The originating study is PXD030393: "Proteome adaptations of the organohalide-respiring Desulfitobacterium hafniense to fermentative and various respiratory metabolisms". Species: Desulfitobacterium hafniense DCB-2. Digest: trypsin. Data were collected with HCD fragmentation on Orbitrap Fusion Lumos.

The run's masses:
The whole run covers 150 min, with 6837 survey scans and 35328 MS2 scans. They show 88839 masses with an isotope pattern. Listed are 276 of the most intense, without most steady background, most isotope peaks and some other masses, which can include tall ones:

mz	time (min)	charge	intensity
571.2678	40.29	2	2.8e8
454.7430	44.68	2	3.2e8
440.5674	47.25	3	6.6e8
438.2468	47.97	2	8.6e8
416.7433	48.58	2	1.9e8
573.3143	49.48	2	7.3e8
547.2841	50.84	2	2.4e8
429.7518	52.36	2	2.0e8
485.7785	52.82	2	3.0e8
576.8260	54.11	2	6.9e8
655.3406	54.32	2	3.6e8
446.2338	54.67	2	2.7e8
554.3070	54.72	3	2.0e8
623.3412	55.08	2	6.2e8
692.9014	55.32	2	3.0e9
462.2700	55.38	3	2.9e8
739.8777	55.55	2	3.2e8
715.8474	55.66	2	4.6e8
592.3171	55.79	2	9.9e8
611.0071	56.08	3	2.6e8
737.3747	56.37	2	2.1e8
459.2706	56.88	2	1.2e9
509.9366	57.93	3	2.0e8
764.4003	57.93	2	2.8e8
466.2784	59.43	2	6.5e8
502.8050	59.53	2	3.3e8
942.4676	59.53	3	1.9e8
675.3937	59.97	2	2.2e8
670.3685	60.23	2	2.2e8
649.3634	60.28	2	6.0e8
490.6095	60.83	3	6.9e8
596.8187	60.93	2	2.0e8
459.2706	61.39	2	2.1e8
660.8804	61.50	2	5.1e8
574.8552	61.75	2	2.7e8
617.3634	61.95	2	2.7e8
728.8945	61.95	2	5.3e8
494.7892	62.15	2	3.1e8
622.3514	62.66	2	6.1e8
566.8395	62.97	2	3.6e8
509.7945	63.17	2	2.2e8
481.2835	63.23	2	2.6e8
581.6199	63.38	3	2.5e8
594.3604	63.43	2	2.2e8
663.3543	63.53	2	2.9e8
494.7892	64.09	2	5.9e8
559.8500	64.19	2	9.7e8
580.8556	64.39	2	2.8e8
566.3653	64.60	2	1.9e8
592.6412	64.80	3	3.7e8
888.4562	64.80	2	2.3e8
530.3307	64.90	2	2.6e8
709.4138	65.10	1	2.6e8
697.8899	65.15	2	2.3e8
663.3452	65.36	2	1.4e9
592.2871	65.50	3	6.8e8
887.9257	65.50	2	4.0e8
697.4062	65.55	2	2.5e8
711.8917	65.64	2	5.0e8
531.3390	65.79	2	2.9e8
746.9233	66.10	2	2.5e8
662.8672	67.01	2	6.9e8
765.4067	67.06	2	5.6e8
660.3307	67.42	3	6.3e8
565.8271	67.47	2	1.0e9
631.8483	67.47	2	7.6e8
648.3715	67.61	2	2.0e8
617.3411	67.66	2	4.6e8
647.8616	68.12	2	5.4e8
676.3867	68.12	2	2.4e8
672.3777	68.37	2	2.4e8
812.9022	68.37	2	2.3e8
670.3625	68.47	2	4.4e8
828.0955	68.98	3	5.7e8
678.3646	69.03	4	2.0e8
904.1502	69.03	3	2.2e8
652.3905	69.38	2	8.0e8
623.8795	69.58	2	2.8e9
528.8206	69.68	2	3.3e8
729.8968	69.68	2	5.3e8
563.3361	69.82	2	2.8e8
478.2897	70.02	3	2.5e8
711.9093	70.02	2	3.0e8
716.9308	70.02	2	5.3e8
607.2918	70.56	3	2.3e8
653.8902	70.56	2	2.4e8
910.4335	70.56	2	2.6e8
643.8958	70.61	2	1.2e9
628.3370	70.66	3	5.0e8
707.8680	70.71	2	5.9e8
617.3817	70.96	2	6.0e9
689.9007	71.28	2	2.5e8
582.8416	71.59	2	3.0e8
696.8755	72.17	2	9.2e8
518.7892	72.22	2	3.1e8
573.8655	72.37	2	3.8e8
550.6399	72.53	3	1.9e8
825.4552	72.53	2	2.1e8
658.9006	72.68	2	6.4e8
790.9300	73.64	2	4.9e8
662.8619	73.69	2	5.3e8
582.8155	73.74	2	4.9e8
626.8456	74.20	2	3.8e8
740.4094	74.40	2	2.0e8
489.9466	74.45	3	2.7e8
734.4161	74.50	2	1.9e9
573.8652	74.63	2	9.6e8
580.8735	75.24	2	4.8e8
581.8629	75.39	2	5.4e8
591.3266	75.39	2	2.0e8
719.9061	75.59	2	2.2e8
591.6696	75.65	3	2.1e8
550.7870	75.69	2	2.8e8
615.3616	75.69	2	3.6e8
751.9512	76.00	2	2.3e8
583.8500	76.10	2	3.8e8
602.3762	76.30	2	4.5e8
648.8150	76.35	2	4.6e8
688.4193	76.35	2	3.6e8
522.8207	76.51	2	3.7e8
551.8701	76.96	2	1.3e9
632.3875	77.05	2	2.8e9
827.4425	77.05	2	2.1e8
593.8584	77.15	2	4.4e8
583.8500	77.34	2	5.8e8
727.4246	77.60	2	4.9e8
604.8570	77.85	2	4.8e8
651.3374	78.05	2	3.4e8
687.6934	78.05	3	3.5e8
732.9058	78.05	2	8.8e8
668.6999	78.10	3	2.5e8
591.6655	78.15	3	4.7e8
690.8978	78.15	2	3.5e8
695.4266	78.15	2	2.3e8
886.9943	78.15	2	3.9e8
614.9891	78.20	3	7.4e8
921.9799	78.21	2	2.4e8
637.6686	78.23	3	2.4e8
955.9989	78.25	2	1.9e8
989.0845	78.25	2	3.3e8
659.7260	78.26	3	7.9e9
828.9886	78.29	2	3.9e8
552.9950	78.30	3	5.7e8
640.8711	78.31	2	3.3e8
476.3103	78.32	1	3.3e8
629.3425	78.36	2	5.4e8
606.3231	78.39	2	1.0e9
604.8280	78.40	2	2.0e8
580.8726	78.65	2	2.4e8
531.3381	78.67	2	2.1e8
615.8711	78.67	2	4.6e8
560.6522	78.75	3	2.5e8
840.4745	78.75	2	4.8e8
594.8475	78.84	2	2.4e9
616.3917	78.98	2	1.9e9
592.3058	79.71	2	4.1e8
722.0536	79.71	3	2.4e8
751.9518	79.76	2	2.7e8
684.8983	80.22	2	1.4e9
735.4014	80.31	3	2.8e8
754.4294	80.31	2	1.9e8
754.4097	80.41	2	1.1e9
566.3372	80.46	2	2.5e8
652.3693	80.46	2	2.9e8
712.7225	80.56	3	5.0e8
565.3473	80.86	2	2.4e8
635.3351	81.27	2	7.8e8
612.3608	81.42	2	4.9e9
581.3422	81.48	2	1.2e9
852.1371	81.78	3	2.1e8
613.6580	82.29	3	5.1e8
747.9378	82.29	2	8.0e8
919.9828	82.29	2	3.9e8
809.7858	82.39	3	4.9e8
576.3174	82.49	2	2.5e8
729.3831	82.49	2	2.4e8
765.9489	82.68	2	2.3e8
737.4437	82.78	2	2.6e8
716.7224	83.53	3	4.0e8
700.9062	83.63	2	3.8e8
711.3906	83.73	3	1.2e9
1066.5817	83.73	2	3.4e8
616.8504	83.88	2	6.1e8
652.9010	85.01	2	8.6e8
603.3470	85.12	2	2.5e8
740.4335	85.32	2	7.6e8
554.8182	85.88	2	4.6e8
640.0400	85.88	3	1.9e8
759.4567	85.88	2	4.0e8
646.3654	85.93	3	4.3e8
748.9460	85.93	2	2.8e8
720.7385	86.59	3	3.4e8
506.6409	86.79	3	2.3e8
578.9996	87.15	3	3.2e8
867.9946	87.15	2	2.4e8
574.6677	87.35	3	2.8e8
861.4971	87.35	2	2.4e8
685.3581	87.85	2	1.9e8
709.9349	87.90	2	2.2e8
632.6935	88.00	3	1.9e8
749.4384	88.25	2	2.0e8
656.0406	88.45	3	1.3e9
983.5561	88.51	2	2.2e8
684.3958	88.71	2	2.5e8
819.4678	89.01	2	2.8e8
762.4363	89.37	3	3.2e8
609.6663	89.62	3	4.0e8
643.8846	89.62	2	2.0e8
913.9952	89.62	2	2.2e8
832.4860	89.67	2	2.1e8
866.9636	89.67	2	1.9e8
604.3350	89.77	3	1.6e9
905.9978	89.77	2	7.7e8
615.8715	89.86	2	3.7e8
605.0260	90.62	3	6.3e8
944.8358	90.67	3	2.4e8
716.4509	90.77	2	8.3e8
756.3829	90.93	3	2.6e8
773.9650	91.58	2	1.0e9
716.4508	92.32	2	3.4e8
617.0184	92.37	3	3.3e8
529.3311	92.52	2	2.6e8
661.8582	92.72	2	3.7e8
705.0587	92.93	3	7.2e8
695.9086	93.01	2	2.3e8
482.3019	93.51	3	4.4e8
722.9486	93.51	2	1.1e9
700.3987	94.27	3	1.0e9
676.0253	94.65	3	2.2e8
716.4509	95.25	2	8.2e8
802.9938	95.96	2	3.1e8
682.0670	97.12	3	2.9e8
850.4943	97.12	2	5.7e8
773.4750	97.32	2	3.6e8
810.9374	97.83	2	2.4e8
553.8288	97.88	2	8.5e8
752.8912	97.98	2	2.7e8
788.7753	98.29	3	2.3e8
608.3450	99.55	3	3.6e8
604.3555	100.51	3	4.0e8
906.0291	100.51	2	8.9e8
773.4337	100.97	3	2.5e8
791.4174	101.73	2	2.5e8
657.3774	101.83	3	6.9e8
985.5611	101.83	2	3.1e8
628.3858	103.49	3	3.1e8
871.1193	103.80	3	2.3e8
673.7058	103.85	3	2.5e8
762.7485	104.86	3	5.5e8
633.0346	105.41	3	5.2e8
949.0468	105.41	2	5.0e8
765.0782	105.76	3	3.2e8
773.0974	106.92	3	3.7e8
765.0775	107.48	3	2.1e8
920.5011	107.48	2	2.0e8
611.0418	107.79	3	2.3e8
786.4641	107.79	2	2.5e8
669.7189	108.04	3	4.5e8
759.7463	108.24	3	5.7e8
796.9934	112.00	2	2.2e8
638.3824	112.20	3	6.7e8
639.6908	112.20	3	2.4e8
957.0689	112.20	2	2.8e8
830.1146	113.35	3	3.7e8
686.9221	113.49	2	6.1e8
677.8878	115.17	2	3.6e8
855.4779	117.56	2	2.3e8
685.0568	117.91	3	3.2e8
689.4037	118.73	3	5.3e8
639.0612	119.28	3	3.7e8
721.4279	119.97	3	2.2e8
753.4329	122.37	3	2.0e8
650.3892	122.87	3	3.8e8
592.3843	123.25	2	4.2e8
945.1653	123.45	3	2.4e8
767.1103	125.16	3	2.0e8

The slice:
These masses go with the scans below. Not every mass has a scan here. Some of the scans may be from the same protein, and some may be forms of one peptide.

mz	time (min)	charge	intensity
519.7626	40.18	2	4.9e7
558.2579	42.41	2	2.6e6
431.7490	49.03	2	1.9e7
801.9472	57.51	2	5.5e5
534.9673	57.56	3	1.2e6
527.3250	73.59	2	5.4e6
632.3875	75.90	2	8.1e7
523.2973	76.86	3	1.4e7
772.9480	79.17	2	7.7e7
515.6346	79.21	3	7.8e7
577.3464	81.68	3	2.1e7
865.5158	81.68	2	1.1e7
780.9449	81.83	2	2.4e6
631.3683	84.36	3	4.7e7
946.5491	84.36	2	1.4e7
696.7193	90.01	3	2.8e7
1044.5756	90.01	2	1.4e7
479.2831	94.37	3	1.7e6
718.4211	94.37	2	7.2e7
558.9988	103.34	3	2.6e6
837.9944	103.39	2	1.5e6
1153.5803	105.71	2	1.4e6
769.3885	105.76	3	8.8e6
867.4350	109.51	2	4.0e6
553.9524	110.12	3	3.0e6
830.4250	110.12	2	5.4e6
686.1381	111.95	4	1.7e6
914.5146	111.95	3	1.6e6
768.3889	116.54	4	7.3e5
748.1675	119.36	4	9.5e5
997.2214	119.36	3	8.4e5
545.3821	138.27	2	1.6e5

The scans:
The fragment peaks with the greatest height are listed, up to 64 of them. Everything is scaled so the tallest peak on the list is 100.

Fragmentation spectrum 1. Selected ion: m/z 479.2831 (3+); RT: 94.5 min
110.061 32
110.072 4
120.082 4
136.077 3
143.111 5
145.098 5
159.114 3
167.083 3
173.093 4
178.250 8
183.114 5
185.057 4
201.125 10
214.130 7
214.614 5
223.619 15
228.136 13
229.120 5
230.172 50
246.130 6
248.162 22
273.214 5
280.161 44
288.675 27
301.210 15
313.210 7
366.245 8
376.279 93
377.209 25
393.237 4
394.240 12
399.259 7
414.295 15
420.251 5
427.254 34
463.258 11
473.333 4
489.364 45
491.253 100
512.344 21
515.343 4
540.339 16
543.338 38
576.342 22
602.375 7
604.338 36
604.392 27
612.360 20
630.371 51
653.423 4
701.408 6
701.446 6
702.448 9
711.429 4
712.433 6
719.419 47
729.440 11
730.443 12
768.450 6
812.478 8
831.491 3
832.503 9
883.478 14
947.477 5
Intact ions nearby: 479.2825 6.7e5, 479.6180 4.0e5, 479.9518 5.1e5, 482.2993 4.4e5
Peak identities: 376.28 -> y1; 489.36 -> y2; 604.39 -> y3; 719.42 -> y4; 832.50 -> y5; 377.21 -> b1; 491.25 -> b2; 604.34 -> b3; 947.48 -> b6; 701.41 -> y4-H2O; 427.25 -> b2-CH4SO; 540.34 -> b3-CH4SO; 653.42 -> b4-CH4SO; 768.45 -> b5-CH4SO; 883.48 -> b6-CH4SO; 463.26 -> a2; 576.34 -> a3; 230.17 -> cleaved tag
Peptide candidates: {"(tmt)-M(ox)NILDDLK(tmt)": 0.99}

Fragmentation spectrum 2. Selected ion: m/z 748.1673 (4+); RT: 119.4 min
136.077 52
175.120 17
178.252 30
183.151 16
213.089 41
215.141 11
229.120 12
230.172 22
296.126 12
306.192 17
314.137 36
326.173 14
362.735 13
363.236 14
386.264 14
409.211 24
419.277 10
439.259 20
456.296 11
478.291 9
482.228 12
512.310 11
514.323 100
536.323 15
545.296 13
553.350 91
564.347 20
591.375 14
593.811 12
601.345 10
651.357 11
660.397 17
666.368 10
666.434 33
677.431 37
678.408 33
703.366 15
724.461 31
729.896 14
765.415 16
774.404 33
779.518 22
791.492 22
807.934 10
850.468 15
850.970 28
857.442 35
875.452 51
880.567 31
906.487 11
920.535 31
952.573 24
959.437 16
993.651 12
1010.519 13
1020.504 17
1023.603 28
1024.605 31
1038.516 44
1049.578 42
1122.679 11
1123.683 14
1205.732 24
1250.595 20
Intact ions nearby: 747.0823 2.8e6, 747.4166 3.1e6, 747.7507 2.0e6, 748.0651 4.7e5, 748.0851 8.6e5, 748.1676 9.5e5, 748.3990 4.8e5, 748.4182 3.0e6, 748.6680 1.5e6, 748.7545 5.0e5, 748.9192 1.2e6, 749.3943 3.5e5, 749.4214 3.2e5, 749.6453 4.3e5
Peak identities: 175.12 -> y1; 601.35 -> y8^2; 729.90 -> y10^2; 765.42 -> y11^2; 850.47 -> y13^2; 478.29 -> b2; 591.38 -> b3; 678.41 -> b4; 791.49 -> b5; 920.54 -> b6; 1049.58 -> b7; 660.40 -> b4-H2O; 230.17 -> cleaved tag; 850.97 -> y13^2 isotope
Peptide candidates: {"(tmt)-TFLSIEEIQGLAQEVESQPEK(tmt)R": 0.99}

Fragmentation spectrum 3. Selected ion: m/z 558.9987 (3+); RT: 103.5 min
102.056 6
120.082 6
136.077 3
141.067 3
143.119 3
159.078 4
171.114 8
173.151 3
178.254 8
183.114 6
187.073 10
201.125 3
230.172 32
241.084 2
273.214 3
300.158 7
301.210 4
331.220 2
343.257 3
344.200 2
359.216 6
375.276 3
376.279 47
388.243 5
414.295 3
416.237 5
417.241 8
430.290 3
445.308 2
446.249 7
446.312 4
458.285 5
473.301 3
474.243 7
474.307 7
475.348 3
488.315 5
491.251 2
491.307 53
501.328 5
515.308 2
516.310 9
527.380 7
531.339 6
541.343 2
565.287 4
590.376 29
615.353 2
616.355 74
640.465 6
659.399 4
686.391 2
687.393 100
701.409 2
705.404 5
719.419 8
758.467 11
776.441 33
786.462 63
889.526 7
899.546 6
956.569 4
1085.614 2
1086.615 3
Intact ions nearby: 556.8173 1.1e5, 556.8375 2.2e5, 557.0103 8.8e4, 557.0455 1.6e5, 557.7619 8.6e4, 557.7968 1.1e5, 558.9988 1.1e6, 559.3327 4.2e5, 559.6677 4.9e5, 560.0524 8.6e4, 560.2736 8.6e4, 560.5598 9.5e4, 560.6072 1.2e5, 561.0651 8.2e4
Peak identities: 376.28 -> y1; 491.31 -> y2; 590.38 -> y3; 719.42 -> y4; 776.44 -> y5; 889.53 -> y6; 301.21 -> b1; 388.24 -> b2; 501.33 -> b3; 616.36 -> b4; 687.39 -> b5; 786.46 -> b6; 899.55 -> b7; 956.57 -> b8; 1085.61 -> b9; 701.41 -> y4-H2O; 273.21 -> a1; 659.40 -> a5; 758.47 -> a6; 143.12 -> internal AV-CO; 159.08 -> internal DA-CO; 171.11 -> internal AV; 183.11 -> internal SL-H2O; 187.07 -> internal DA; 201.13 -> internal SL; 300.16 -> internal LDA; 102.06 -> E immonium; 230.17 -> cleaved tag; 1086.62 -> b9 isotope
Peptide candidates: {"(tmt)-ASLDAVLGEVDK(tmt)": 0.99}

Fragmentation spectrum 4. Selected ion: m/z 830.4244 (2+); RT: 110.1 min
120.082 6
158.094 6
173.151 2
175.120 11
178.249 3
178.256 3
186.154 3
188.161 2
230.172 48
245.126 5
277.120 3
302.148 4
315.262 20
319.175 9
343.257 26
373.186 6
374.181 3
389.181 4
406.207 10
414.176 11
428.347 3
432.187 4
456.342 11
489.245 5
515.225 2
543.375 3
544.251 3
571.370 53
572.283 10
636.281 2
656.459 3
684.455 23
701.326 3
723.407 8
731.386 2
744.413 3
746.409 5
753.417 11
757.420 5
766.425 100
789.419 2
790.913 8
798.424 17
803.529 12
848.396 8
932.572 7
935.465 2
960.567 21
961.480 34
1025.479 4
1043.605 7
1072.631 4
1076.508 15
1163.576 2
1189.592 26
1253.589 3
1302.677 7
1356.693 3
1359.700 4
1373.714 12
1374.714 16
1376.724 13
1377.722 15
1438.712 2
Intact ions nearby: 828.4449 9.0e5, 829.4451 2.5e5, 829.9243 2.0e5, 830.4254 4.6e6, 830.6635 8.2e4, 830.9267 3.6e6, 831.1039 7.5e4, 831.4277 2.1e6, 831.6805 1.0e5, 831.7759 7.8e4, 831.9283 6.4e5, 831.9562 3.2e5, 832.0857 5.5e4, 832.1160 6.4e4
Peak identities: 175.12 -> y1; 319.18 -> y3; 406.21 -> y4; 343.26 -> b1; 456.34 -> b2; 571.37 -> b3; 684.46 -> b4; 960.57 -> b6; 158.09 -> y1-NH3; 245.13 -> y2-NH3; 302.15 -> y3-NH3; 389.18 -> y4-NH3; 489.25 -> y5-CH4SO; 636.28 -> y6-CH4SO; 1025.48 -> y9-CH4SO; 1253.59 -> y11-CH4SO; 1043.61 -> b7-CH4SO; 315.26 -> a1; 428.35 -> a2; 543.38 -> a3; 656.46 -> a4; 932.57 -> a6; 798.42 -> prec-CH4SO^2; 120.08 -> F immonium; 230.17 -> cleaved tag
Peptide candidates: {"(tmt)-ILDLFEM(ox)M(ox)SGSR": 0.99}

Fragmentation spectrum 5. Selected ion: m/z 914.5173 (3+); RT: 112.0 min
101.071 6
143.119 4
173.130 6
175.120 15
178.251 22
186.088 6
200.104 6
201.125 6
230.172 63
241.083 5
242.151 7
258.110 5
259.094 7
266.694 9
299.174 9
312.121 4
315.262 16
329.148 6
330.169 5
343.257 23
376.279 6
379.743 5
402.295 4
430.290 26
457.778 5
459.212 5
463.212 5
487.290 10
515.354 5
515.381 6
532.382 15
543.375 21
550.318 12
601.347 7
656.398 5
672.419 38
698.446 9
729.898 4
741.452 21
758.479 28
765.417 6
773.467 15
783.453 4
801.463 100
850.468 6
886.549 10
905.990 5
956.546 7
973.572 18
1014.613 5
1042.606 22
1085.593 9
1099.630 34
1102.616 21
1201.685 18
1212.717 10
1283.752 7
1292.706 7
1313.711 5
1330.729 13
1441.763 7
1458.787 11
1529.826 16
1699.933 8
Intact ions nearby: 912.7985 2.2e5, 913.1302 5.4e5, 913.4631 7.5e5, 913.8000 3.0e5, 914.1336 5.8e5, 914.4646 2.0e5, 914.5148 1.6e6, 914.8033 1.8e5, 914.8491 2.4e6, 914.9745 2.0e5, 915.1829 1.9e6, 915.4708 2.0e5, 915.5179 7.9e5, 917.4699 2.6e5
Compared with scan 2, the neutral mass is about 248.11 Da lighter. Shared peaks include scan 2's y1, y8^2, y10^2, y11^2 and y13^2. Moved by the same mass: that scan's b3 to 343.26 (b1 here), b4 to 430.29 (b2 here), b5 to 543.38 (b3 here), b6 to 672.42 (b4 here), b7 to 801.46 (b5 here).
Peak identities: 175.12 -> y1; 532.38 -> y2; 266.69 -> y2^2; 758.48 -> y4; 379.74 -> y4^2; 973.57 -> y6; 487.29 -> y6^2; 1102.62 -> y7; 1201.69 -> y8; 601.35 -> y8^2; 1330.73 -> y9; 1458.79 -> y10; 729.90 -> y10^2; 1529.83 -> y11; 765.42 -> y11^2; 1699.93 -> y13; 850.47 -> y13^2; 343.26 -> b1; 430.29 -> b2; 543.38 -> b3; 672.42 -> b4; 801.46 -> b5; 1042.61 -> b7; 1099.63 -> b8; 1212.72 -> b9; 1283.75 -> b10; 515.35 -> y2-NH3; 741.45 -> y4-NH3; 956.55 -> y6-NH3; 1085.59 -> y7-NH3; 1313.71 -> y9-NH3; 1441.76 -> y10-NH3; 905.99 -> y14-NH3^2; 783.45 -> b5-H2O; 315.26 -> a1; 402.30 -> a2; 515.38 -> a3; 773.47 -> a5; 1014.61 -> a7; 173.13 -> internal SI-CO; 186.09 -> internal QG; 200.10 -> internal AQ; 201.13 -> internal SI; 241.08 -> internal EE-H2O; 242.15 -> internal IQ; 258.11 -> internal QE; 259.09 -> internal EE; 299.17 -> internal IQG; 329.15 -> internal AQE; 330.17 -> internal SIE; 459.21 -> internal SIEE; 101.07 -> Q immonium; 230.17 -> cleaved tag
Peptide candidates: {"(tmt)-LSIEEIQGLAQEVESQPEK(tmt)R": 0.99}

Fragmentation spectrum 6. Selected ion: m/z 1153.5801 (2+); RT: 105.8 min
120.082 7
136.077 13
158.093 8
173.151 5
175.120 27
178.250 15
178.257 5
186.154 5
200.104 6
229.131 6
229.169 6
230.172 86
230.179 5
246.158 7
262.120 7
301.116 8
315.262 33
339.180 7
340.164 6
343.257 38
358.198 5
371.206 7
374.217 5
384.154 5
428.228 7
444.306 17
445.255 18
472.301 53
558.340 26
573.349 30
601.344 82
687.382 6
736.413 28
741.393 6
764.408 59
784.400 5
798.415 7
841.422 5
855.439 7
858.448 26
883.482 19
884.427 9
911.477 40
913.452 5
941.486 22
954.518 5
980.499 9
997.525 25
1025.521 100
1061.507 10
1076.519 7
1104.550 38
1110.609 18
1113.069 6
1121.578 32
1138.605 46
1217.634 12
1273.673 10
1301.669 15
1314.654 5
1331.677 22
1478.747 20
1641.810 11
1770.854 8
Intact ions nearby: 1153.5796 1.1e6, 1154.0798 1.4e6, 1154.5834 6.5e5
Peak identities: 175.12 -> y1; 246.16 -> y2; 374.22 -> y3; 445.26 -> y4; 558.34 -> y5; 687.38 -> y6; 858.45 -> y8; 343.26 -> b1; 472.30 -> b2; 601.34 -> b3; 764.41 -> b4; 911.48 -> b5; 1025.52 -> b6; 1138.61 -> b7; 1301.67 -> b8; 158.09 -> y1-NH3; 229.13 -> y2-NH3; 428.23 -> y4-NH3; 784.40 -> y7-NH3; 841.42 -> y8-NH3; 941.49 -> y9-CH4SO; 1104.55 -> y10-CH4SO; 1217.63 -> y11-CH4SO; 1331.68 -> y12-CH4SO; 1478.75 -> y13-CH4SO; 1641.81 -> y14-CH4SO; 1770.85 -> y15-CH4SO; 1121.58 -> b7-NH3; 315.26 -> a1; 444.31 -> a2; 573.35 -> a3; 736.41 -> a4; 883.48 -> a5; 997.53 -> a6; 1110.61 -> a7; 1273.67 -> a8; 200.10 -> internal AQ; 262.12 -> internal FN; 301.12 -> internal GNE; 120.08 -> F immonium; 136.08 -> Y immonium; 230.17 -> cleaved tag
Peptide candidates: {"(tmt)-LEEYFNIYM(ox)GNEIAQAR": 0.99}

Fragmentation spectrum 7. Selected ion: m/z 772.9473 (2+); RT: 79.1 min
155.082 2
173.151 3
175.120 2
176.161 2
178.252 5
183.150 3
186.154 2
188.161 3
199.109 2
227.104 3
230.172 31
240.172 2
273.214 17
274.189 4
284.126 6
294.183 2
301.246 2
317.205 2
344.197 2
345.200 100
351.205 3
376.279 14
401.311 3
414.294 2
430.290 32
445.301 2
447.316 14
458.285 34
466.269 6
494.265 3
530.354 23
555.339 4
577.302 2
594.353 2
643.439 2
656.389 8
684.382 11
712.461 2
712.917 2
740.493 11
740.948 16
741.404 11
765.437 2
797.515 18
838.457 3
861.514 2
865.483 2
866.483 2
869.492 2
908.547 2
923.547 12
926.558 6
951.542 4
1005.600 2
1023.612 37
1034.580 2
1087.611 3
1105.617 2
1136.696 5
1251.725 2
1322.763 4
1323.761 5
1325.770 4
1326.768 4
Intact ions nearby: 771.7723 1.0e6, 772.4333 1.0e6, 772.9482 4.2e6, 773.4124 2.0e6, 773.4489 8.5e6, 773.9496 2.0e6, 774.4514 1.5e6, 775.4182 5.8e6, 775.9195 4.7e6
Peak identities: 376.28 -> y1; 447.32 -> y2; 594.35 -> y3; 861.51 -> y6; 1087.61 -> y8; 345.20 -> b1; 458.29 -> b2; 555.34 -> b3; 684.38 -> b4; 741.40 -> b5; 838.46 -> b6; 951.54 -> b7; 530.35 -> y3-CH4SO; 643.44 -> y4-CH4SO; 740.49 -> y5-CH4SO; 797.52 -> y6-CH4SO; 926.56 -> y7-CH4SO; 1023.61 -> y8-CH4SO; 1136.70 -> y9-CH4SO; 1034.58 -> b8-CH4SO; 1105.62 -> b9-CH4SO; 317.21 -> a1; 430.29 -> a2; 656.39 -> a4; 923.55 -> a7; 740.95 -> prec-CH4SO^2; 155.08 -> internal GP; 199.11 -> internal PE-CO; 227.10 -> internal PE; 284.13 -> internal PEG; 494.27 -> internal PEGPI; 230.17 -> cleaved tag
Peptide candidates: {"(tmt)-DIPEGPIM(ox)AK(tmt)": 0.99}

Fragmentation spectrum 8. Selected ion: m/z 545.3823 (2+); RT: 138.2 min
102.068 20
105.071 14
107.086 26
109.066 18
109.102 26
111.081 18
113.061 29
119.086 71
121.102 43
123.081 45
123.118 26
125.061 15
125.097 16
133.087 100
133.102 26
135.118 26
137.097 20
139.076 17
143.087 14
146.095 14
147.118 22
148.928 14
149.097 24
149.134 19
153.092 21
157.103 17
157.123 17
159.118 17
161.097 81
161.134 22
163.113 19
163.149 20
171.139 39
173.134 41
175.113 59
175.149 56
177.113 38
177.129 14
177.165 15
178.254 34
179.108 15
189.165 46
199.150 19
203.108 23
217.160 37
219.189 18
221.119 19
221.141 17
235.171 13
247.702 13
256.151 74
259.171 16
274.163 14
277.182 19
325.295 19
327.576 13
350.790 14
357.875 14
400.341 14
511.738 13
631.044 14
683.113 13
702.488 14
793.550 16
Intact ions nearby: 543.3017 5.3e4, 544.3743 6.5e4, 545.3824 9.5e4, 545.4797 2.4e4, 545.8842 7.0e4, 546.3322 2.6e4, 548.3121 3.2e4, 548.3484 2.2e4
Peak identities: -
Peptide candidates: no reliable match

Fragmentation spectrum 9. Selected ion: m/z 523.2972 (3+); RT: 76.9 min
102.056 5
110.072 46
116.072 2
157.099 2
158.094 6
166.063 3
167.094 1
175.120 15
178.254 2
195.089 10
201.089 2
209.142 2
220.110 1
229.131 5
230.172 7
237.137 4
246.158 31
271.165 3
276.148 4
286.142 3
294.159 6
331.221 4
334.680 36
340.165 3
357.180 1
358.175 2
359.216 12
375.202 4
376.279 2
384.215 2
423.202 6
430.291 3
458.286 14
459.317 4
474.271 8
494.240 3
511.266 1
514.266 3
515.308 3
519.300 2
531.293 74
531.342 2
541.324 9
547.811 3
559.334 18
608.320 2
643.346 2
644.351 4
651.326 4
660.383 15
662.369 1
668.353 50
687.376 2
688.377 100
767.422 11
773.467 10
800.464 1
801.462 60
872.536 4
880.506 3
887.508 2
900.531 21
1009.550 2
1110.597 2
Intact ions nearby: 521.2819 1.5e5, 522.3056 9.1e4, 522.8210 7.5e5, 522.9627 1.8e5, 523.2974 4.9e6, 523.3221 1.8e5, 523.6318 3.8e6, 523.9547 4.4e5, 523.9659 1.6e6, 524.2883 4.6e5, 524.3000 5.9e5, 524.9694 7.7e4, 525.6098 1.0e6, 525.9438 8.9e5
Peak identities: 175.12 -> y1; 246.16 -> y2; 375.20 -> y3; 474.27 -> y4; 531.29 -> y5; 668.35 -> y6; 334.68 -> y6^2; 767.42 -> y7; 384.22 -> y7^2; 880.51 -> y8; 1009.55 -> y9; 1110.60 -> y10; 359.22 -> b1; 458.29 -> b2; 559.33 -> b3; 688.38 -> b4; 801.46 -> b5; 900.53 -> b6; 519.30 -> b7^2; 547.81 -> b8^2; 158.09 -> y1-NH3; 229.13 -> y2-NH3; 358.18 -> y3-NH3; 514.27 -> y5-NH3; 651.33 -> y6-NH3; 541.32 -> b3-H2O; 331.22 -> a1; 430.29 -> a2; 531.34 -> a3; 660.38 -> a4; 773.47 -> a5; 872.54 -> a6; 157.10 -> internal GV; 167.09 -> internal HG-CO; 195.09 -> internal HG; 201.09 -> internal EA; 209.14 -> internal VH-CO; 237.14 -> internal VH; 286.14 -> internal GVE; 294.16 -> internal VHG; 357.18 -> internal GVEA; 423.20 -> internal HGVE; 102.06 -> E immonium; 110.07 -> H immonium; 230.17 -> cleaved tag
Peptide candidates: {"(tmt)-EVTELVHGVEAR": 0.99}

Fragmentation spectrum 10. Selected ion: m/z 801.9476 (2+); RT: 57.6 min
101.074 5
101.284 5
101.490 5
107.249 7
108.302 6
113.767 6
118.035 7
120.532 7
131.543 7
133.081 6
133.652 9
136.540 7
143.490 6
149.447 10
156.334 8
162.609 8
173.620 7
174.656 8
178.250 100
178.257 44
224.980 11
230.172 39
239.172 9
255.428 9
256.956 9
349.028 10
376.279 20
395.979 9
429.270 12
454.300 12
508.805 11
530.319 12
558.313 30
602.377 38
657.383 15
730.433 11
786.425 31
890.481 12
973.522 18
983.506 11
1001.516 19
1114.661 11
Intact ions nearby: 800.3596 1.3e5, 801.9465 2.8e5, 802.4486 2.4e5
Peak identities: 376.28 -> y1; 602.38 -> y3; 730.43 -> y4; 429.27 -> b2; 558.31 -> b3; 657.38 -> b4; 786.43 -> b5; 1001.52 -> b7; 983.51 -> b7-H2O; 530.32 -> a3; 973.52 -> a7; 230.17 -> cleaved tag
Peptide candidates: {"(tmt)-AQEVESQPEK(tmt)": 0.99}

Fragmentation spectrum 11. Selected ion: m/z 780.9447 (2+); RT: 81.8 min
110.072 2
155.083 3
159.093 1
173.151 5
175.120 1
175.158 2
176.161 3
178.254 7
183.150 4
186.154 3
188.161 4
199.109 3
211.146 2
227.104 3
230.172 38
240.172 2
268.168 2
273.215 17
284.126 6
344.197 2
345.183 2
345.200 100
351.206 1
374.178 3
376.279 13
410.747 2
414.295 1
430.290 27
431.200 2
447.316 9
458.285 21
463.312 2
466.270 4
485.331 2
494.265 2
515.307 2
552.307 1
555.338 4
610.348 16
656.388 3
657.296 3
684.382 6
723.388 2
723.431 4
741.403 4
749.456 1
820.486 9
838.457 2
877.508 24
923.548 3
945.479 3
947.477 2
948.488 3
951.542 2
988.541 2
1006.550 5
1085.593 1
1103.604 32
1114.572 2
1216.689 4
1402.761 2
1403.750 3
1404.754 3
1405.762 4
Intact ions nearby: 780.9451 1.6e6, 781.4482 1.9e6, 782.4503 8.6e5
Against scan 7, this peptide measures about 15.99 Da heavier. The peaks in common include scan 7's b2, b3, b4, b5, b6, b7, y1 and y2. Shifted by that mass: scan 7's y3 to 610.35, y6 to 877.51, y8 to 1103.60.
Peak identities: 376.28 -> y1; 447.32 -> y2; 610.35 -> y3; 723.43 -> y4; 820.49 -> y5; 410.75 -> y5^2; 877.51 -> y6; 1006.55 -> y7; 1103.60 -> y8; 552.31 -> y8^2; 1216.69 -> y9; 345.20 -> b1; 458.29 -> b2; 555.34 -> b3; 684.38 -> b4; 741.40 -> b5; 838.46 -> b6; 951.54 -> b7; 1114.57 -> b8; 988.54 -> y7-H2O; 1085.59 -> y8-H2O; 723.39 -> b5-H2O; 430.29 -> a2; 656.39 -> a4; 923.55 -> a7; 155.08 -> internal GP; 183.15 -> internal IP-CO; 199.11 -> internal PE-CO; 211.15 -> internal IP; 227.10 -> internal PE; 268.17 -> internal GPI; 284.13 -> internal PEG; 374.18 -> internal PIM(diox); 431.20 -> internal GPIM(diox); 494.27 -> internal PEGPI; 657.30 -> internal PEGPIM(diox); 230.17 -> cleaved tag
Peptide candidates: {"(tmt)-DIPEGPIM(diox)AK(tmt)": 0.90}

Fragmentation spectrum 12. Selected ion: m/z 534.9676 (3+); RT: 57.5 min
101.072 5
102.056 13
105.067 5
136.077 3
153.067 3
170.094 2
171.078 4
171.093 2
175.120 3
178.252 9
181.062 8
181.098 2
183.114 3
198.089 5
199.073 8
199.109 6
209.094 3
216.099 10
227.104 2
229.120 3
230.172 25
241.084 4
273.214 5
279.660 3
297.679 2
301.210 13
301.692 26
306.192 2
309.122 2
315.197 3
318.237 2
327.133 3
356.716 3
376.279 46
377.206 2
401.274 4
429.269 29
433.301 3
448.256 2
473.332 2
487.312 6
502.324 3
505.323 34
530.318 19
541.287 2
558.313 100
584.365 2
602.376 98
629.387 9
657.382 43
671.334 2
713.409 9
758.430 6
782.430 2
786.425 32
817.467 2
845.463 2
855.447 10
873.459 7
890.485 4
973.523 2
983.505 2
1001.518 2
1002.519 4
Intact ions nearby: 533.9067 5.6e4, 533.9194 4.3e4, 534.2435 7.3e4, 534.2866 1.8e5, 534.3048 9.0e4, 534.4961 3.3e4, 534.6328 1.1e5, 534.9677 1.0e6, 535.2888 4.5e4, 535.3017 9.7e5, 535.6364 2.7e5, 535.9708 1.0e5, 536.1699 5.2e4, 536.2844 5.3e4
The same neutral mass as scan 10, at another charge and at about the same time. Recurring here: that scan's b2, b3, b4, b5, b7, y1 and y3.
Peak identities: 376.28 -> y1; 505.32 -> y2; 602.38 -> y3; 301.69 -> y3^2; 817.47 -> y5; 301.21 -> b1; 429.27 -> b2; 558.31 -> b3; 657.38 -> b4; 786.43 -> b5; 873.46 -> b6; 1001.52 -> b7; 487.31 -> y2-H2O; 584.37 -> y3-H2O; 713.41 -> y4-NH3; 356.72 -> y4-H2O^2; 541.29 -> b3-NH3; 855.45 -> b6-H2O; 983.51 -> b7-H2O; 273.21 -> a1; 401.27 -> a2; 530.32 -> a3; 629.39 -> a4; 758.43 -> a5; 845.46 -> a6; 973.52 -> a7; 198.09 -> internal SQ-H2O; 199.11 -> internal PE-CO; 209.09 -> internal PE-H2O; 216.10 -> internal SQ; 227.10 -> internal PE; 229.12 -> internal EV; 101.07 -> Q immonium; 102.06 -> E immonium; 230.17 -> cleaved tag
Peptide candidates: {"(tmt)-AQEVESQPEK(tmt)": 0.99}

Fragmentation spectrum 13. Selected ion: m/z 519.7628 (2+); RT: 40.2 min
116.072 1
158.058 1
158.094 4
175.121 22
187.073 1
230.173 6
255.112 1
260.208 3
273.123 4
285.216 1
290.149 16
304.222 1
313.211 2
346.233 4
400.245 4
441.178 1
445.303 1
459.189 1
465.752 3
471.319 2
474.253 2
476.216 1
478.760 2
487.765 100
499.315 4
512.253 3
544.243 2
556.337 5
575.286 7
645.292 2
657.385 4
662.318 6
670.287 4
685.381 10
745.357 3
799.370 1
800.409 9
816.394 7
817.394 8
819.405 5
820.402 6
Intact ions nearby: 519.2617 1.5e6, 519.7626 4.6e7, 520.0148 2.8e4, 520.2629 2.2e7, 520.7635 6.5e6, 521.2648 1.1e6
Peak identities: 175.12 -> y1; 290.15 -> y2; 476.22 -> y4; 575.29 -> y5; 662.32 -> y6; 158.09 -> y1-NH3; 273.12 -> y2-NH3; 459.19 -> y4-NH3; 645.29 -> y6-NH3; 400.25 -> b2-CH4SO; 499.32 -> b3-CH4SO; 556.34 -> b4-CH4SO; 685.38 -> b5-CH4SO; 800.41 -> b6-CH4SO; 487.77 -> prec-CH4SO^2; 230.17 -> cleaved tag
Peptide candidates: {"(tmt)-M(ox)SVGEDR": 0.99}

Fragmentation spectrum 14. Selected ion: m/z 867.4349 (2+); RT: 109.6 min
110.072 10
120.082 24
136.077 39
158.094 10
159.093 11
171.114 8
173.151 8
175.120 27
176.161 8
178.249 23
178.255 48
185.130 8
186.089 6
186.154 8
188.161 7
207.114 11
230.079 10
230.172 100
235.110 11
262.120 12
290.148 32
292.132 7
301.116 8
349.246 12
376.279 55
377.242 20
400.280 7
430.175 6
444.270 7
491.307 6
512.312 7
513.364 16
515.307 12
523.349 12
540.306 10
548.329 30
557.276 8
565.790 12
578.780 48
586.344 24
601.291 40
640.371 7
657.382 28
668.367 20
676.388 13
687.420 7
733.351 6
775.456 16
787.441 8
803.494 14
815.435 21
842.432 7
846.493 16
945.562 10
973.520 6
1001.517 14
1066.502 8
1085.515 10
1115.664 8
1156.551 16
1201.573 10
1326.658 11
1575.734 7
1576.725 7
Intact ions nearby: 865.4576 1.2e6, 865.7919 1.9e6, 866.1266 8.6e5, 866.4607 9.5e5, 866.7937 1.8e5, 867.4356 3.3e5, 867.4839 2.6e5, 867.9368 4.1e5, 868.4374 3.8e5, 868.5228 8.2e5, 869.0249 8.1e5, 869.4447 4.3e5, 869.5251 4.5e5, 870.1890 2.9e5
Peak identities: 175.12 -> y1; 290.15 -> y2; 733.35 -> y6; 1066.50 -> y8; 377.24 -> b1; 540.31 -> b2; 668.37 -> b3; 815.44 -> b4; 1001.52 -> b5; 158.09 -> y1-NH3; 349.25 -> a1; 512.31 -> a2; 640.37 -> a3; 787.44 -> a4; 973.52 -> a5; 120.08 -> F immonium; 136.08 -> Y immonium; 159.09 -> W immonium; 230.17 -> cleaved tag
Peptide candidates: {"(tmt)-FYQFWINTDDR": 0.99}

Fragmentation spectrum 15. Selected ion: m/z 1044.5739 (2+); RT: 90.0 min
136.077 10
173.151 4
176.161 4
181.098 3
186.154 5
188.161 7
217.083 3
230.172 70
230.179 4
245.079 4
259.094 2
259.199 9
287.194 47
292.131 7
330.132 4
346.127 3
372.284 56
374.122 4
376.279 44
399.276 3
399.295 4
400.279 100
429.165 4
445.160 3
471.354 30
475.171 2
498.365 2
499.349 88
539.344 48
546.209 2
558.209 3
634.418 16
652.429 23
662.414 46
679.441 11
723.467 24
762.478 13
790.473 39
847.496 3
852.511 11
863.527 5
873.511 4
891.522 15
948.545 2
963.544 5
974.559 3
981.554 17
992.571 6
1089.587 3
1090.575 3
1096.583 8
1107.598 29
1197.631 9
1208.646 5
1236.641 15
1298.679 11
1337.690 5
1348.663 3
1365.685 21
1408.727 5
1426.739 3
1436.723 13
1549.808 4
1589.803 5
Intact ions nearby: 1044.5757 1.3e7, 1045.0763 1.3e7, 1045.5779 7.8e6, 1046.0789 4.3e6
Peak identities: 376.28 -> y1; 539.34 -> y2; 652.43 -> y3; 723.47 -> y4; 852.51 -> y5; 981.55 -> y6; 1096.58 -> y7; 1197.63 -> y8; 1298.68 -> y9; 1426.74 -> y10; 1589.80 -> y11; 287.19 -> b1; 400.28 -> b2; 499.35 -> b3; 662.41 -> b4; 790.47 -> b5; 891.52 -> b6; 992.57 -> b7; 1107.60 -> b8; 1236.64 -> b9; 1365.69 -> b10; 1436.72 -> b11; 1549.81 -> b12; 634.42 -> y3-H2O; 963.54 -> y6-H2O; 1408.73 -> y10-H2O; 873.51 -> b6-H2O; 974.56 -> b7-H2O; 1089.59 -> b8-H2O; 1090.58 -> b8-NH3; 1348.66 -> b10-NH3; 259.20 -> a1; 372.28 -> a2; 471.35 -> a3; 762.48 -> a5; 863.53 -> a6; 1208.65 -> a9; 1337.69 -> a10; 217.08 -> internal TD; 245.08 -> internal DE; 259.09 -> internal EE; 292.13 -> internal YQ; 330.13 -> internal EEA; 346.13 -> internal TDE; 374.12 -> internal DEE; 445.16 -> internal DEEA; 475.17 -> internal TDEE; 136.08 -> Y immonium; 230.17 -> cleaved tag
Peptide candidates: {"(tmt)-GLVYQTTDEEALYK(tmt)": 0.99}

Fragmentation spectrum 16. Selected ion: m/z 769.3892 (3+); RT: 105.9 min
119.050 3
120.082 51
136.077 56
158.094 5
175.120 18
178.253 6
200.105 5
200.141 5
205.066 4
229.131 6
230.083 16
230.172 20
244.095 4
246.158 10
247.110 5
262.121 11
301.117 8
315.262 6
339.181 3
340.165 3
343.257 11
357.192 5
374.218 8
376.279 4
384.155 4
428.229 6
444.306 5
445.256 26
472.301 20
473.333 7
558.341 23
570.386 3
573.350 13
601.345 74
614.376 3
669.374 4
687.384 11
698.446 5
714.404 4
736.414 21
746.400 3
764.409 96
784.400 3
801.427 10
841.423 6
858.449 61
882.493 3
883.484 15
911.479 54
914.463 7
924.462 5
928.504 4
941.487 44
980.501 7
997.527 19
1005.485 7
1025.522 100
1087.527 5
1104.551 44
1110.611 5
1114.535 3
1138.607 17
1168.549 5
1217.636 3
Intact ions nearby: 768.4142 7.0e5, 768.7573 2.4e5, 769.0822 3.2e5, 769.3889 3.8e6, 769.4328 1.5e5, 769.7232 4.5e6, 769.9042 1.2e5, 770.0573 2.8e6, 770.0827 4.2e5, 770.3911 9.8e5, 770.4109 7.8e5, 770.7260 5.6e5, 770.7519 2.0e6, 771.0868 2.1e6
Same neutral mass as scan 6, in a different charge state and at about the same time. The peaks in common include scan 6's b7, y1, y2, y3, y4, y5, y6 and y8.
Peak identities: 175.12 -> y1; 246.16 -> y2; 374.22 -> y3; 445.26 -> y4; 558.34 -> y5; 687.38 -> y6; 801.43 -> y7; 858.45 -> y8; 1005.49 -> y9; 1168.55 -> y10; 343.26 -> b1; 472.30 -> b2; 601.35 -> b3; 764.41 -> b4; 911.48 -> b5; 1025.52 -> b6; 1138.61 -> b7; 158.09 -> y1-NH3; 229.13 -> y2-NH3; 357.19 -> y3-NH3; 428.23 -> y4-NH3; 669.37 -> y6-H2O; 784.40 -> y7-NH3; 841.42 -> y8-NH3; 941.49 -> y9-CH4SO; 1104.55 -> y10-CH4SO; 1217.64 -> y11-CH4SO; 746.40 -> b4-H2O; 315.26 -> a1; 444.31 -> a2; 573.35 -> a3; 736.41 -> a4; 883.48 -> a5; 997.53 -> a6; 1110.61 -> a7; 200.11 -> internal AQ; 205.07 -> internal M(ox)G; 244.10 -> internal NE; 262.12 -> internal FN; 301.12 -> internal GNE; 120.08 -> F immonium; 136.08 -> Y immonium; 230.17 -> cleaved tag
Peptide candidates: {"(tmt)-LEEYFNIYM(ox)GNEIAQAR": 0.99}

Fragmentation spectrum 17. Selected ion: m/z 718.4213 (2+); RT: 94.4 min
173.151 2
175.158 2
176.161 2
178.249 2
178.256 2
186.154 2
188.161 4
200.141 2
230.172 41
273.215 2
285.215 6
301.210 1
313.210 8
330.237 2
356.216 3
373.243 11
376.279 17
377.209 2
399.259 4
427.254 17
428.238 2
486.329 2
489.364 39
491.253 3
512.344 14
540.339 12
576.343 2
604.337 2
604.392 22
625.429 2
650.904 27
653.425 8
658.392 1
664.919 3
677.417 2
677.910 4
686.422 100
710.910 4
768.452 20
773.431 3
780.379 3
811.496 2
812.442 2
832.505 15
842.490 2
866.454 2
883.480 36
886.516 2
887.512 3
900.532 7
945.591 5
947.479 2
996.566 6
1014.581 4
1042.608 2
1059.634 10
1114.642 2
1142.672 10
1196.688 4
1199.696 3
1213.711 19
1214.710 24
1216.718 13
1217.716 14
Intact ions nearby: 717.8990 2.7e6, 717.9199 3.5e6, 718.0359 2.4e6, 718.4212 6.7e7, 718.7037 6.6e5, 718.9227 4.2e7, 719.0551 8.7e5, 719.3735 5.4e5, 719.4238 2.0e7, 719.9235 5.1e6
Same neutral mass as scan 1, in a different charge state and at about the same time. The peaks in common include scan 1's b1, b2, b3, b6, y1, y2, y3 and y5.
Peak identities: 376.28 -> y1; 489.36 -> y2; 604.39 -> y3; 832.51 -> y5; 945.59 -> y6; 1059.63 -> y7; 377.21 -> b1; 491.25 -> b2; 604.34 -> b3; 947.48 -> b6; 1042.61 -> y7-NH3; 427.25 -> b2-CH4SO; 540.34 -> b3-CH4SO; 653.43 -> b4-CH4SO; 768.45 -> b5-CH4SO; 883.48 -> b6-CH4SO; 996.57 -> b7-CH4SO; 576.34 -> a3; 686.42 -> prec-CH4SO^2; 230.17 -> cleaved tag
Peptide candidates: {"(tmt)-M(ox)NILDDLK(tmt)": 0.99}

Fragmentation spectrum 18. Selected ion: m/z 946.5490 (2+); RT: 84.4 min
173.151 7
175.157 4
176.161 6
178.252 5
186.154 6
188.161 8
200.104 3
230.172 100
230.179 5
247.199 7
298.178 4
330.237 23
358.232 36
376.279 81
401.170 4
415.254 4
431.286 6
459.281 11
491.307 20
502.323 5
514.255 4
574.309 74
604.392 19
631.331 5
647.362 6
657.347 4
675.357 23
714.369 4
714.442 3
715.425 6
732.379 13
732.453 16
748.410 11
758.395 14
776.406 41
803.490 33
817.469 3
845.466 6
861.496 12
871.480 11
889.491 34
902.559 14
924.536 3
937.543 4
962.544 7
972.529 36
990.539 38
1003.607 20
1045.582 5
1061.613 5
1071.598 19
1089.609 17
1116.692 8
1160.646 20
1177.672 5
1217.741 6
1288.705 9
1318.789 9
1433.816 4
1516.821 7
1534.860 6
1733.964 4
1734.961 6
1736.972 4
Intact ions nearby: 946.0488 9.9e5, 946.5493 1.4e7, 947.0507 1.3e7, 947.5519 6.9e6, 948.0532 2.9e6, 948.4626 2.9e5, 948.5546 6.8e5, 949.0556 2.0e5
Peak identities: 376.28 -> y1; 491.31 -> y2; 604.39 -> y3; 732.45 -> y4; 803.49 -> y5; 902.56 -> y6; 1003.61 -> y7; 1116.69 -> y8; 1217.74 -> y9; 1318.79 -> y10; 1433.82 -> y11; 1534.86 -> y12; 358.23 -> b1; 459.28 -> b2; 574.31 -> b3; 675.36 -> b4; 776.41 -> b5; 889.49 -> b6; 990.54 -> b7; 1089.61 -> b8; 1160.65 -> b9; 1288.71 -> b10; 1516.82 -> b12; 714.44 -> y4-H2O; 715.43 -> y4-NH3; 657.35 -> b4-H2O; 758.40 -> b5-H2O; 871.48 -> b6-H2O; 972.53 -> b7-H2O; 1071.60 -> b8-H2O; 330.24 -> a1; 431.29 -> a2; 647.36 -> a4; 748.41 -> a5; 861.50 -> a6; 962.54 -> a7; 1061.61 -> a8; 937.54 -> prec-H2O^2; 200.10 -> internal AQ; 230.17 -> cleaved tag
Peptide candidates: {"(tmt)-QTDTTLTVAQLDK(tmt)": 0.99}

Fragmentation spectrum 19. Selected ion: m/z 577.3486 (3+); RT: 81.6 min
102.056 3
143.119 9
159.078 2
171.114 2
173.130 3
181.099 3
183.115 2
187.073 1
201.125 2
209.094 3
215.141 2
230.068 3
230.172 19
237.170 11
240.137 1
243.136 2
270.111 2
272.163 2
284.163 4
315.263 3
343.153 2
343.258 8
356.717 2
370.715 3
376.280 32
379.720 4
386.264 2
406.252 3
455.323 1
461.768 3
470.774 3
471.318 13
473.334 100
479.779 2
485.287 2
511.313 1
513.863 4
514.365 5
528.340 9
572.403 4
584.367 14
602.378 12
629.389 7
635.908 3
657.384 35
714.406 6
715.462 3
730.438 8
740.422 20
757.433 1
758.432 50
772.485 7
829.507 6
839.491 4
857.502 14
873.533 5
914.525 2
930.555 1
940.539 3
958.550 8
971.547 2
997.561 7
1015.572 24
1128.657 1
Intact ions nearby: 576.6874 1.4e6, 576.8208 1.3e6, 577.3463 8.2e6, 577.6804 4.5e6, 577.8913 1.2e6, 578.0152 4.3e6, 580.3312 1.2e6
Peak identities: 376.28 -> y1; 473.33 -> y2; 237.17 -> y2^2; 602.38 -> y3; 715.46 -> y4; 772.49 -> y5; 873.53 -> y6; 343.26 -> b1; 471.32 -> b2; 528.34 -> b3; 657.38 -> b4; 758.43 -> b5; 857.50 -> b6; 958.55 -> b7; 1015.57 -> b8; 1128.66 -> b9; 455.32 -> y2-H2O; 584.37 -> y3-H2O; 511.31 -> b3-NH3; 740.42 -> b5-H2O; 839.49 -> b6-H2O; 940.54 -> b7-H2O; 997.56 -> b8-H2O; 315.26 -> a1; 629.39 -> a4; 730.44 -> a5; 829.51 -> a6; 930.56 -> a7; 143.12 -> internal GI-CO; 159.08 -> internal TG; 171.11 -> internal GI; 173.13 -> internal TV-CO; 183.12 -> internal TV-H2O; 187.07 -> internal GE; 201.13 -> internal TV; 215.14 -> internal IE-CO; 243.14 -> internal IE; 272.16 -> internal TGI; 102.06 -> E immonium; 230.17 -> cleaved tag
Peptide candidates: {"(tmt)-LQGETVTGIEPK(tmt)": 0.99}

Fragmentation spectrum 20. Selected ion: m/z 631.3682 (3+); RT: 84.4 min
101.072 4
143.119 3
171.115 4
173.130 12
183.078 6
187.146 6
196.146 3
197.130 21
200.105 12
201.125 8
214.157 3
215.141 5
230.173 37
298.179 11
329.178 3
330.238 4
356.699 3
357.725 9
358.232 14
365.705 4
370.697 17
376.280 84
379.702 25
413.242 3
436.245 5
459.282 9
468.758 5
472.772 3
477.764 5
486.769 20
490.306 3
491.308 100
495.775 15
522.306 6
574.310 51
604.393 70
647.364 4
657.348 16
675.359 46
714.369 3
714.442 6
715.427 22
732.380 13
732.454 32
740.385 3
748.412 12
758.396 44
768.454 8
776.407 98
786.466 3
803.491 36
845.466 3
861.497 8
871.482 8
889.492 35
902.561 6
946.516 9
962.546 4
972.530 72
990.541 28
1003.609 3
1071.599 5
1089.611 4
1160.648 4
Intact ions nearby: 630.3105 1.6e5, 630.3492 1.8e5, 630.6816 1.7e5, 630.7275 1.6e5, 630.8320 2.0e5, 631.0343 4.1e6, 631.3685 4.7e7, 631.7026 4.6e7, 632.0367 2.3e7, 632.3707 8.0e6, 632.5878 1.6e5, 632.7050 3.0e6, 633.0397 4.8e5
Same neutral mass as scan 18, at another charge and at about the same time. Shared peaks include that scan's b9, y1, y2, y3, y4, y5, y6 and y7.
Peak identities: 376.28 -> y1; 491.31 -> y2; 604.39 -> y3; 732.45 -> y4; 803.49 -> y5; 902.56 -> y6; 1003.61 -> y7; 358.23 -> b1; 459.28 -> b2; 574.31 -> b3; 675.36 -> b4; 776.41 -> b5; 889.49 -> b6; 990.54 -> b7; 1089.61 -> b8; 1160.65 -> b9; 714.44 -> y4-H2O; 715.43 -> y4-NH3; 357.73 -> y4-H2O^2; 786.47 -> y5-NH3; 657.35 -> b4-H2O; 758.40 -> b5-H2O; 871.48 -> b6-H2O; 972.53 -> b7-H2O; 1071.60 -> b8-H2O; 330.24 -> a1; 647.36 -> a4; 748.41 -> a5; 861.50 -> a6; 962.55 -> a7; 143.12 -> internal VA-CO; 171.12 -> internal VA; 173.13 -> internal TV-CO; 187.15 -> internal TL-CO; 197.13 -> internal TL-H2O; 200.11 -> internal AQ; 201.13 -> internal TV; 215.14 -> internal TL; 101.07 -> Q immonium; 230.17 -> cleaved tag
Peptide candidates: {"(tmt)-QTDTTLTVAQLDK(tmt)": 0.99}

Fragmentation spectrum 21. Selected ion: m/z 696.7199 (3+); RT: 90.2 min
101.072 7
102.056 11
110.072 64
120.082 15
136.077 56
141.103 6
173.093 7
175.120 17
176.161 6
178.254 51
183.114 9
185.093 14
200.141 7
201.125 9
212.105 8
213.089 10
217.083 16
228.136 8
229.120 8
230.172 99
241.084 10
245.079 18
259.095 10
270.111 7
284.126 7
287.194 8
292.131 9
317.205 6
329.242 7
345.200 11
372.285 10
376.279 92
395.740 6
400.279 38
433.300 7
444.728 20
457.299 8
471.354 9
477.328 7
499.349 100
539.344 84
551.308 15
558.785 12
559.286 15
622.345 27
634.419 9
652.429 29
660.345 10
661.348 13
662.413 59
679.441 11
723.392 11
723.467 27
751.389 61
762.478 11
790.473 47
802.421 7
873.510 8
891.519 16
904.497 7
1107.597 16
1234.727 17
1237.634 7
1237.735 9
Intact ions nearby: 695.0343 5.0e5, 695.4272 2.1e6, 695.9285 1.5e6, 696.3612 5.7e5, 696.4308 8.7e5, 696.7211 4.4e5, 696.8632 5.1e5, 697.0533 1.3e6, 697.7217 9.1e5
Same neutral mass as scan 15, in a different charge state and at about the same time. The peaks in common include that scan's b4, b5, b6, b8, y1, y2, y3 and y4.
Peak identities: 376.28 -> y1; 539.34 -> y2; 652.43 -> y3; 723.47 -> y4; 287.19 -> b1; 400.28 -> b2; 499.35 -> b3; 662.41 -> b4; 790.47 -> b5; 891.52 -> b6; 1107.60 -> b8; 634.42 -> y3-H2O; 873.51 -> b6-H2O; 372.29 -> a2; 471.35 -> a3; 762.48 -> a5; 217.08 -> internal TD; 241.08 -> internal EE-H2O; 245.08 -> internal DE; 259.10 -> internal EE; 292.13 -> internal YQ; 101.07 -> Q immonium; 102.06 -> E immonium; 136.08 -> Y immonium; 230.17 -> cleaved tag
Peptide candidates: {"(tmt)-GLVYQTTDEEALYK(tmt)": 0.99}

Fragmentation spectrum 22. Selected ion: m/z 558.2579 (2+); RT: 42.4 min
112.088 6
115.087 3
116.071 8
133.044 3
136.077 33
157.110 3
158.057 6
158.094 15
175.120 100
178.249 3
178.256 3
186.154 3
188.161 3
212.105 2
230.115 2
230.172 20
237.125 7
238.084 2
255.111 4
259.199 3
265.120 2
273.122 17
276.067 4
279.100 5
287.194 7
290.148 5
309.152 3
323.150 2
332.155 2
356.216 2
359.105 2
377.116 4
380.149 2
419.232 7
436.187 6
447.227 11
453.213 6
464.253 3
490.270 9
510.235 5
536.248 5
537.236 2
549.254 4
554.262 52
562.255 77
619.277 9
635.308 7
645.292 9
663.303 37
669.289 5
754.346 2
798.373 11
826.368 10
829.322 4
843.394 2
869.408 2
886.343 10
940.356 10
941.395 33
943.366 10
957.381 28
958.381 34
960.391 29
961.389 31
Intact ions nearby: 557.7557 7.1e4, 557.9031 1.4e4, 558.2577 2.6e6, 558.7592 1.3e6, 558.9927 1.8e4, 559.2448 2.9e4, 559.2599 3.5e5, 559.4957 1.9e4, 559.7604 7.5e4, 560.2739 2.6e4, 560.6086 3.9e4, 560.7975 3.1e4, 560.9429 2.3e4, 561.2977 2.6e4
Peak identities: 175.12 -> y1; 290.15 -> y2; 453.21 -> y3; 554.26 -> y4; 669.29 -> y5; 829.32 -> y6; 287.19 -> b1; 447.23 -> b2; 562.26 -> b3; 663.30 -> b4; 826.37 -> b5; 941.40 -> b6; 157.11 -> y1-H2O; 158.09 -> y1-NH3; 273.12 -> y2-NH3; 436.19 -> y3-NH3; 536.25 -> y4-H2O; 537.24 -> y4-NH3; 645.29 -> b4-H2O; 259.20 -> a1; 419.23 -> a2; 635.31 -> a4; 798.37 -> a5; 549.25 -> prec-H2O^2; 237.13 -> internal TY-CO; 265.12 -> internal TY; 276.07 -> internal C(cam)D; 279.10 -> internal YD; 359.11 -> internal C(cam)DT-H2O; 377.12 -> internal C(cam)DT; 380.15 -> internal DTY; 112.09 -> R-NH3 immonium; 133.04 -> C(cam) immonium; 136.08 -> Y immonium; 230.17 -> cleaved tag
Peptide candidates: {"(tmt)-GC(cam)DTYDR": 0.99}

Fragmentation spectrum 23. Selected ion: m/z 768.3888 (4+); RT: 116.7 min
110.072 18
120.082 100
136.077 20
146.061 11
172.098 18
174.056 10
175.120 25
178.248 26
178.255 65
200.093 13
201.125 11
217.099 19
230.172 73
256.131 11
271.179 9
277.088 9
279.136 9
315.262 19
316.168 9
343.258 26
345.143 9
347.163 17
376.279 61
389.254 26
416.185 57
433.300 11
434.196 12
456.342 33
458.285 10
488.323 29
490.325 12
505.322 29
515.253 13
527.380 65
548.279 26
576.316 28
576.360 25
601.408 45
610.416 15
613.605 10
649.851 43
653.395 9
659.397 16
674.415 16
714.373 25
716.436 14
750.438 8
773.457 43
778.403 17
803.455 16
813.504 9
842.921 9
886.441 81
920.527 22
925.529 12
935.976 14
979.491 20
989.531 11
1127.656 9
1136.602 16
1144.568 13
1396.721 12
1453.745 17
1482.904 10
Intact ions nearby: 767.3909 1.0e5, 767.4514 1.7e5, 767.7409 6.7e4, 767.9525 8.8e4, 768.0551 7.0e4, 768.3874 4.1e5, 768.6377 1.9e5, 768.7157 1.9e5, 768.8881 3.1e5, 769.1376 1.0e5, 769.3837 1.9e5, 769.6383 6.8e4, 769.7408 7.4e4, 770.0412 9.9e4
Peak identities: -
Peptide candidates: no confident match

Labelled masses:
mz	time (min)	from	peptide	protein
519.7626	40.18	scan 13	(tmt)-M(ox)SVGEDR	tyrS
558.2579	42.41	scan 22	(tmt)-GC(cam)DTYDR	nuoD
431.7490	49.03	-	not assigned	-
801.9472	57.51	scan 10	(tmt)-AQEVESQPEK(tmt)	tyrS
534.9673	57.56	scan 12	(tmt)-AQEVESQPEK(tmt)	tyrS
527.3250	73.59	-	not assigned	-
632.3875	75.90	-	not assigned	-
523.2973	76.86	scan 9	(tmt)-EVTELVHGVEAR	tyrS
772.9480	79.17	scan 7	(tmt)-DIPEGPIM(ox)AK(tmt)	nuoD
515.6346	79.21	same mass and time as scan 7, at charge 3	(tmt)-DIPEGPIM(ox)AK(tmt)	nuoD
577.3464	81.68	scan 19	(tmt)-LQGETVTGIEPK(tmt)	nuoD
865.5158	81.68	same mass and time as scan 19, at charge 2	(tmt)-LQGETVTGIEPK(tmt)	nuoD
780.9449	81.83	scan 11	(tmt)-DIPEGPIM(diox)AK(tmt)	nuoD
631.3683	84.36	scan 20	(tmt)-QTDTTLTVAQLDK(tmt)	tyrS
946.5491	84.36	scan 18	(tmt)-QTDTTLTVAQLDK(tmt)	tyrS
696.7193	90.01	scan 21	(tmt)-GLVYQTTDEEALYK(tmt)	tyrS
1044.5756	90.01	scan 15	(tmt)-GLVYQTTDEEALYK(tmt)	tyrS
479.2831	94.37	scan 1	(tmt)-M(ox)NILDDLK(tmt)	tyrS
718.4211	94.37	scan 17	(tmt)-M(ox)NILDDLK(tmt)	tyrS
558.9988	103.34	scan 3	(tmt)-ASLDAVLGEVDK(tmt)	nuoD
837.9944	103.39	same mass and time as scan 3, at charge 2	(tmt)-ASLDAVLGEVDK(tmt)	nuoD
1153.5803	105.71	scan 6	(tmt)-LEEYFNIYM(ox)GNEIAQAR	nuoD
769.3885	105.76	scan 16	(tmt)-LEEYFNIYM(ox)GNEIAQAR	nuoD
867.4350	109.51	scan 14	(tmt)-FYQFWINTDDR	tyrS
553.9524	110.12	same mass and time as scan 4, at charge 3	(tmt)-ILDLFEM(ox)M(ox)SGSR	nuoD
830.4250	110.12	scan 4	(tmt)-ILDLFEM(ox)M(ox)SGSR	nuoD
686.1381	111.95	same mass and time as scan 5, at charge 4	(tmt)-LSIEEIQGLAQEVESQPEK(tmt)R	tyrS
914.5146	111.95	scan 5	(tmt)-LSIEEIQGLAQEVESQPEK(tmt)R	tyrS
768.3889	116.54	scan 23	not assigned	-
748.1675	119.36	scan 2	(tmt)-TFLSIEEIQGLAQEVESQPEK(tmt)R	tyrS
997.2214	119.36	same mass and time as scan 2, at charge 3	(tmt)-TFLSIEEIQGLAQEVESQPEK(tmt)R	tyrS
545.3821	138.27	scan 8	not assigned	-

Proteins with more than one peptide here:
- Scans 1, 2, 5, 9, 10, 12, 13, 14, 15, 17, 18, 20 and 21: 9 peptides of Tyrosine--tRNA ligase (tyrS, B8G0N6). These scans cover residues 1-8, 11-24, 208-214, 252-262, 272-293, 302-313 and 387-399 of its 420 residues.
- Scans 3, 4, 6, 7, 11, 16, 19 and 22: 6 peptides of NADH-quinone oxidoreductase subunit D (nuoD, Q24UB8). These scans cover residues 33-44, 142-153, 187-203, 255-261, 282-291 and 359-370 of its 370 residues.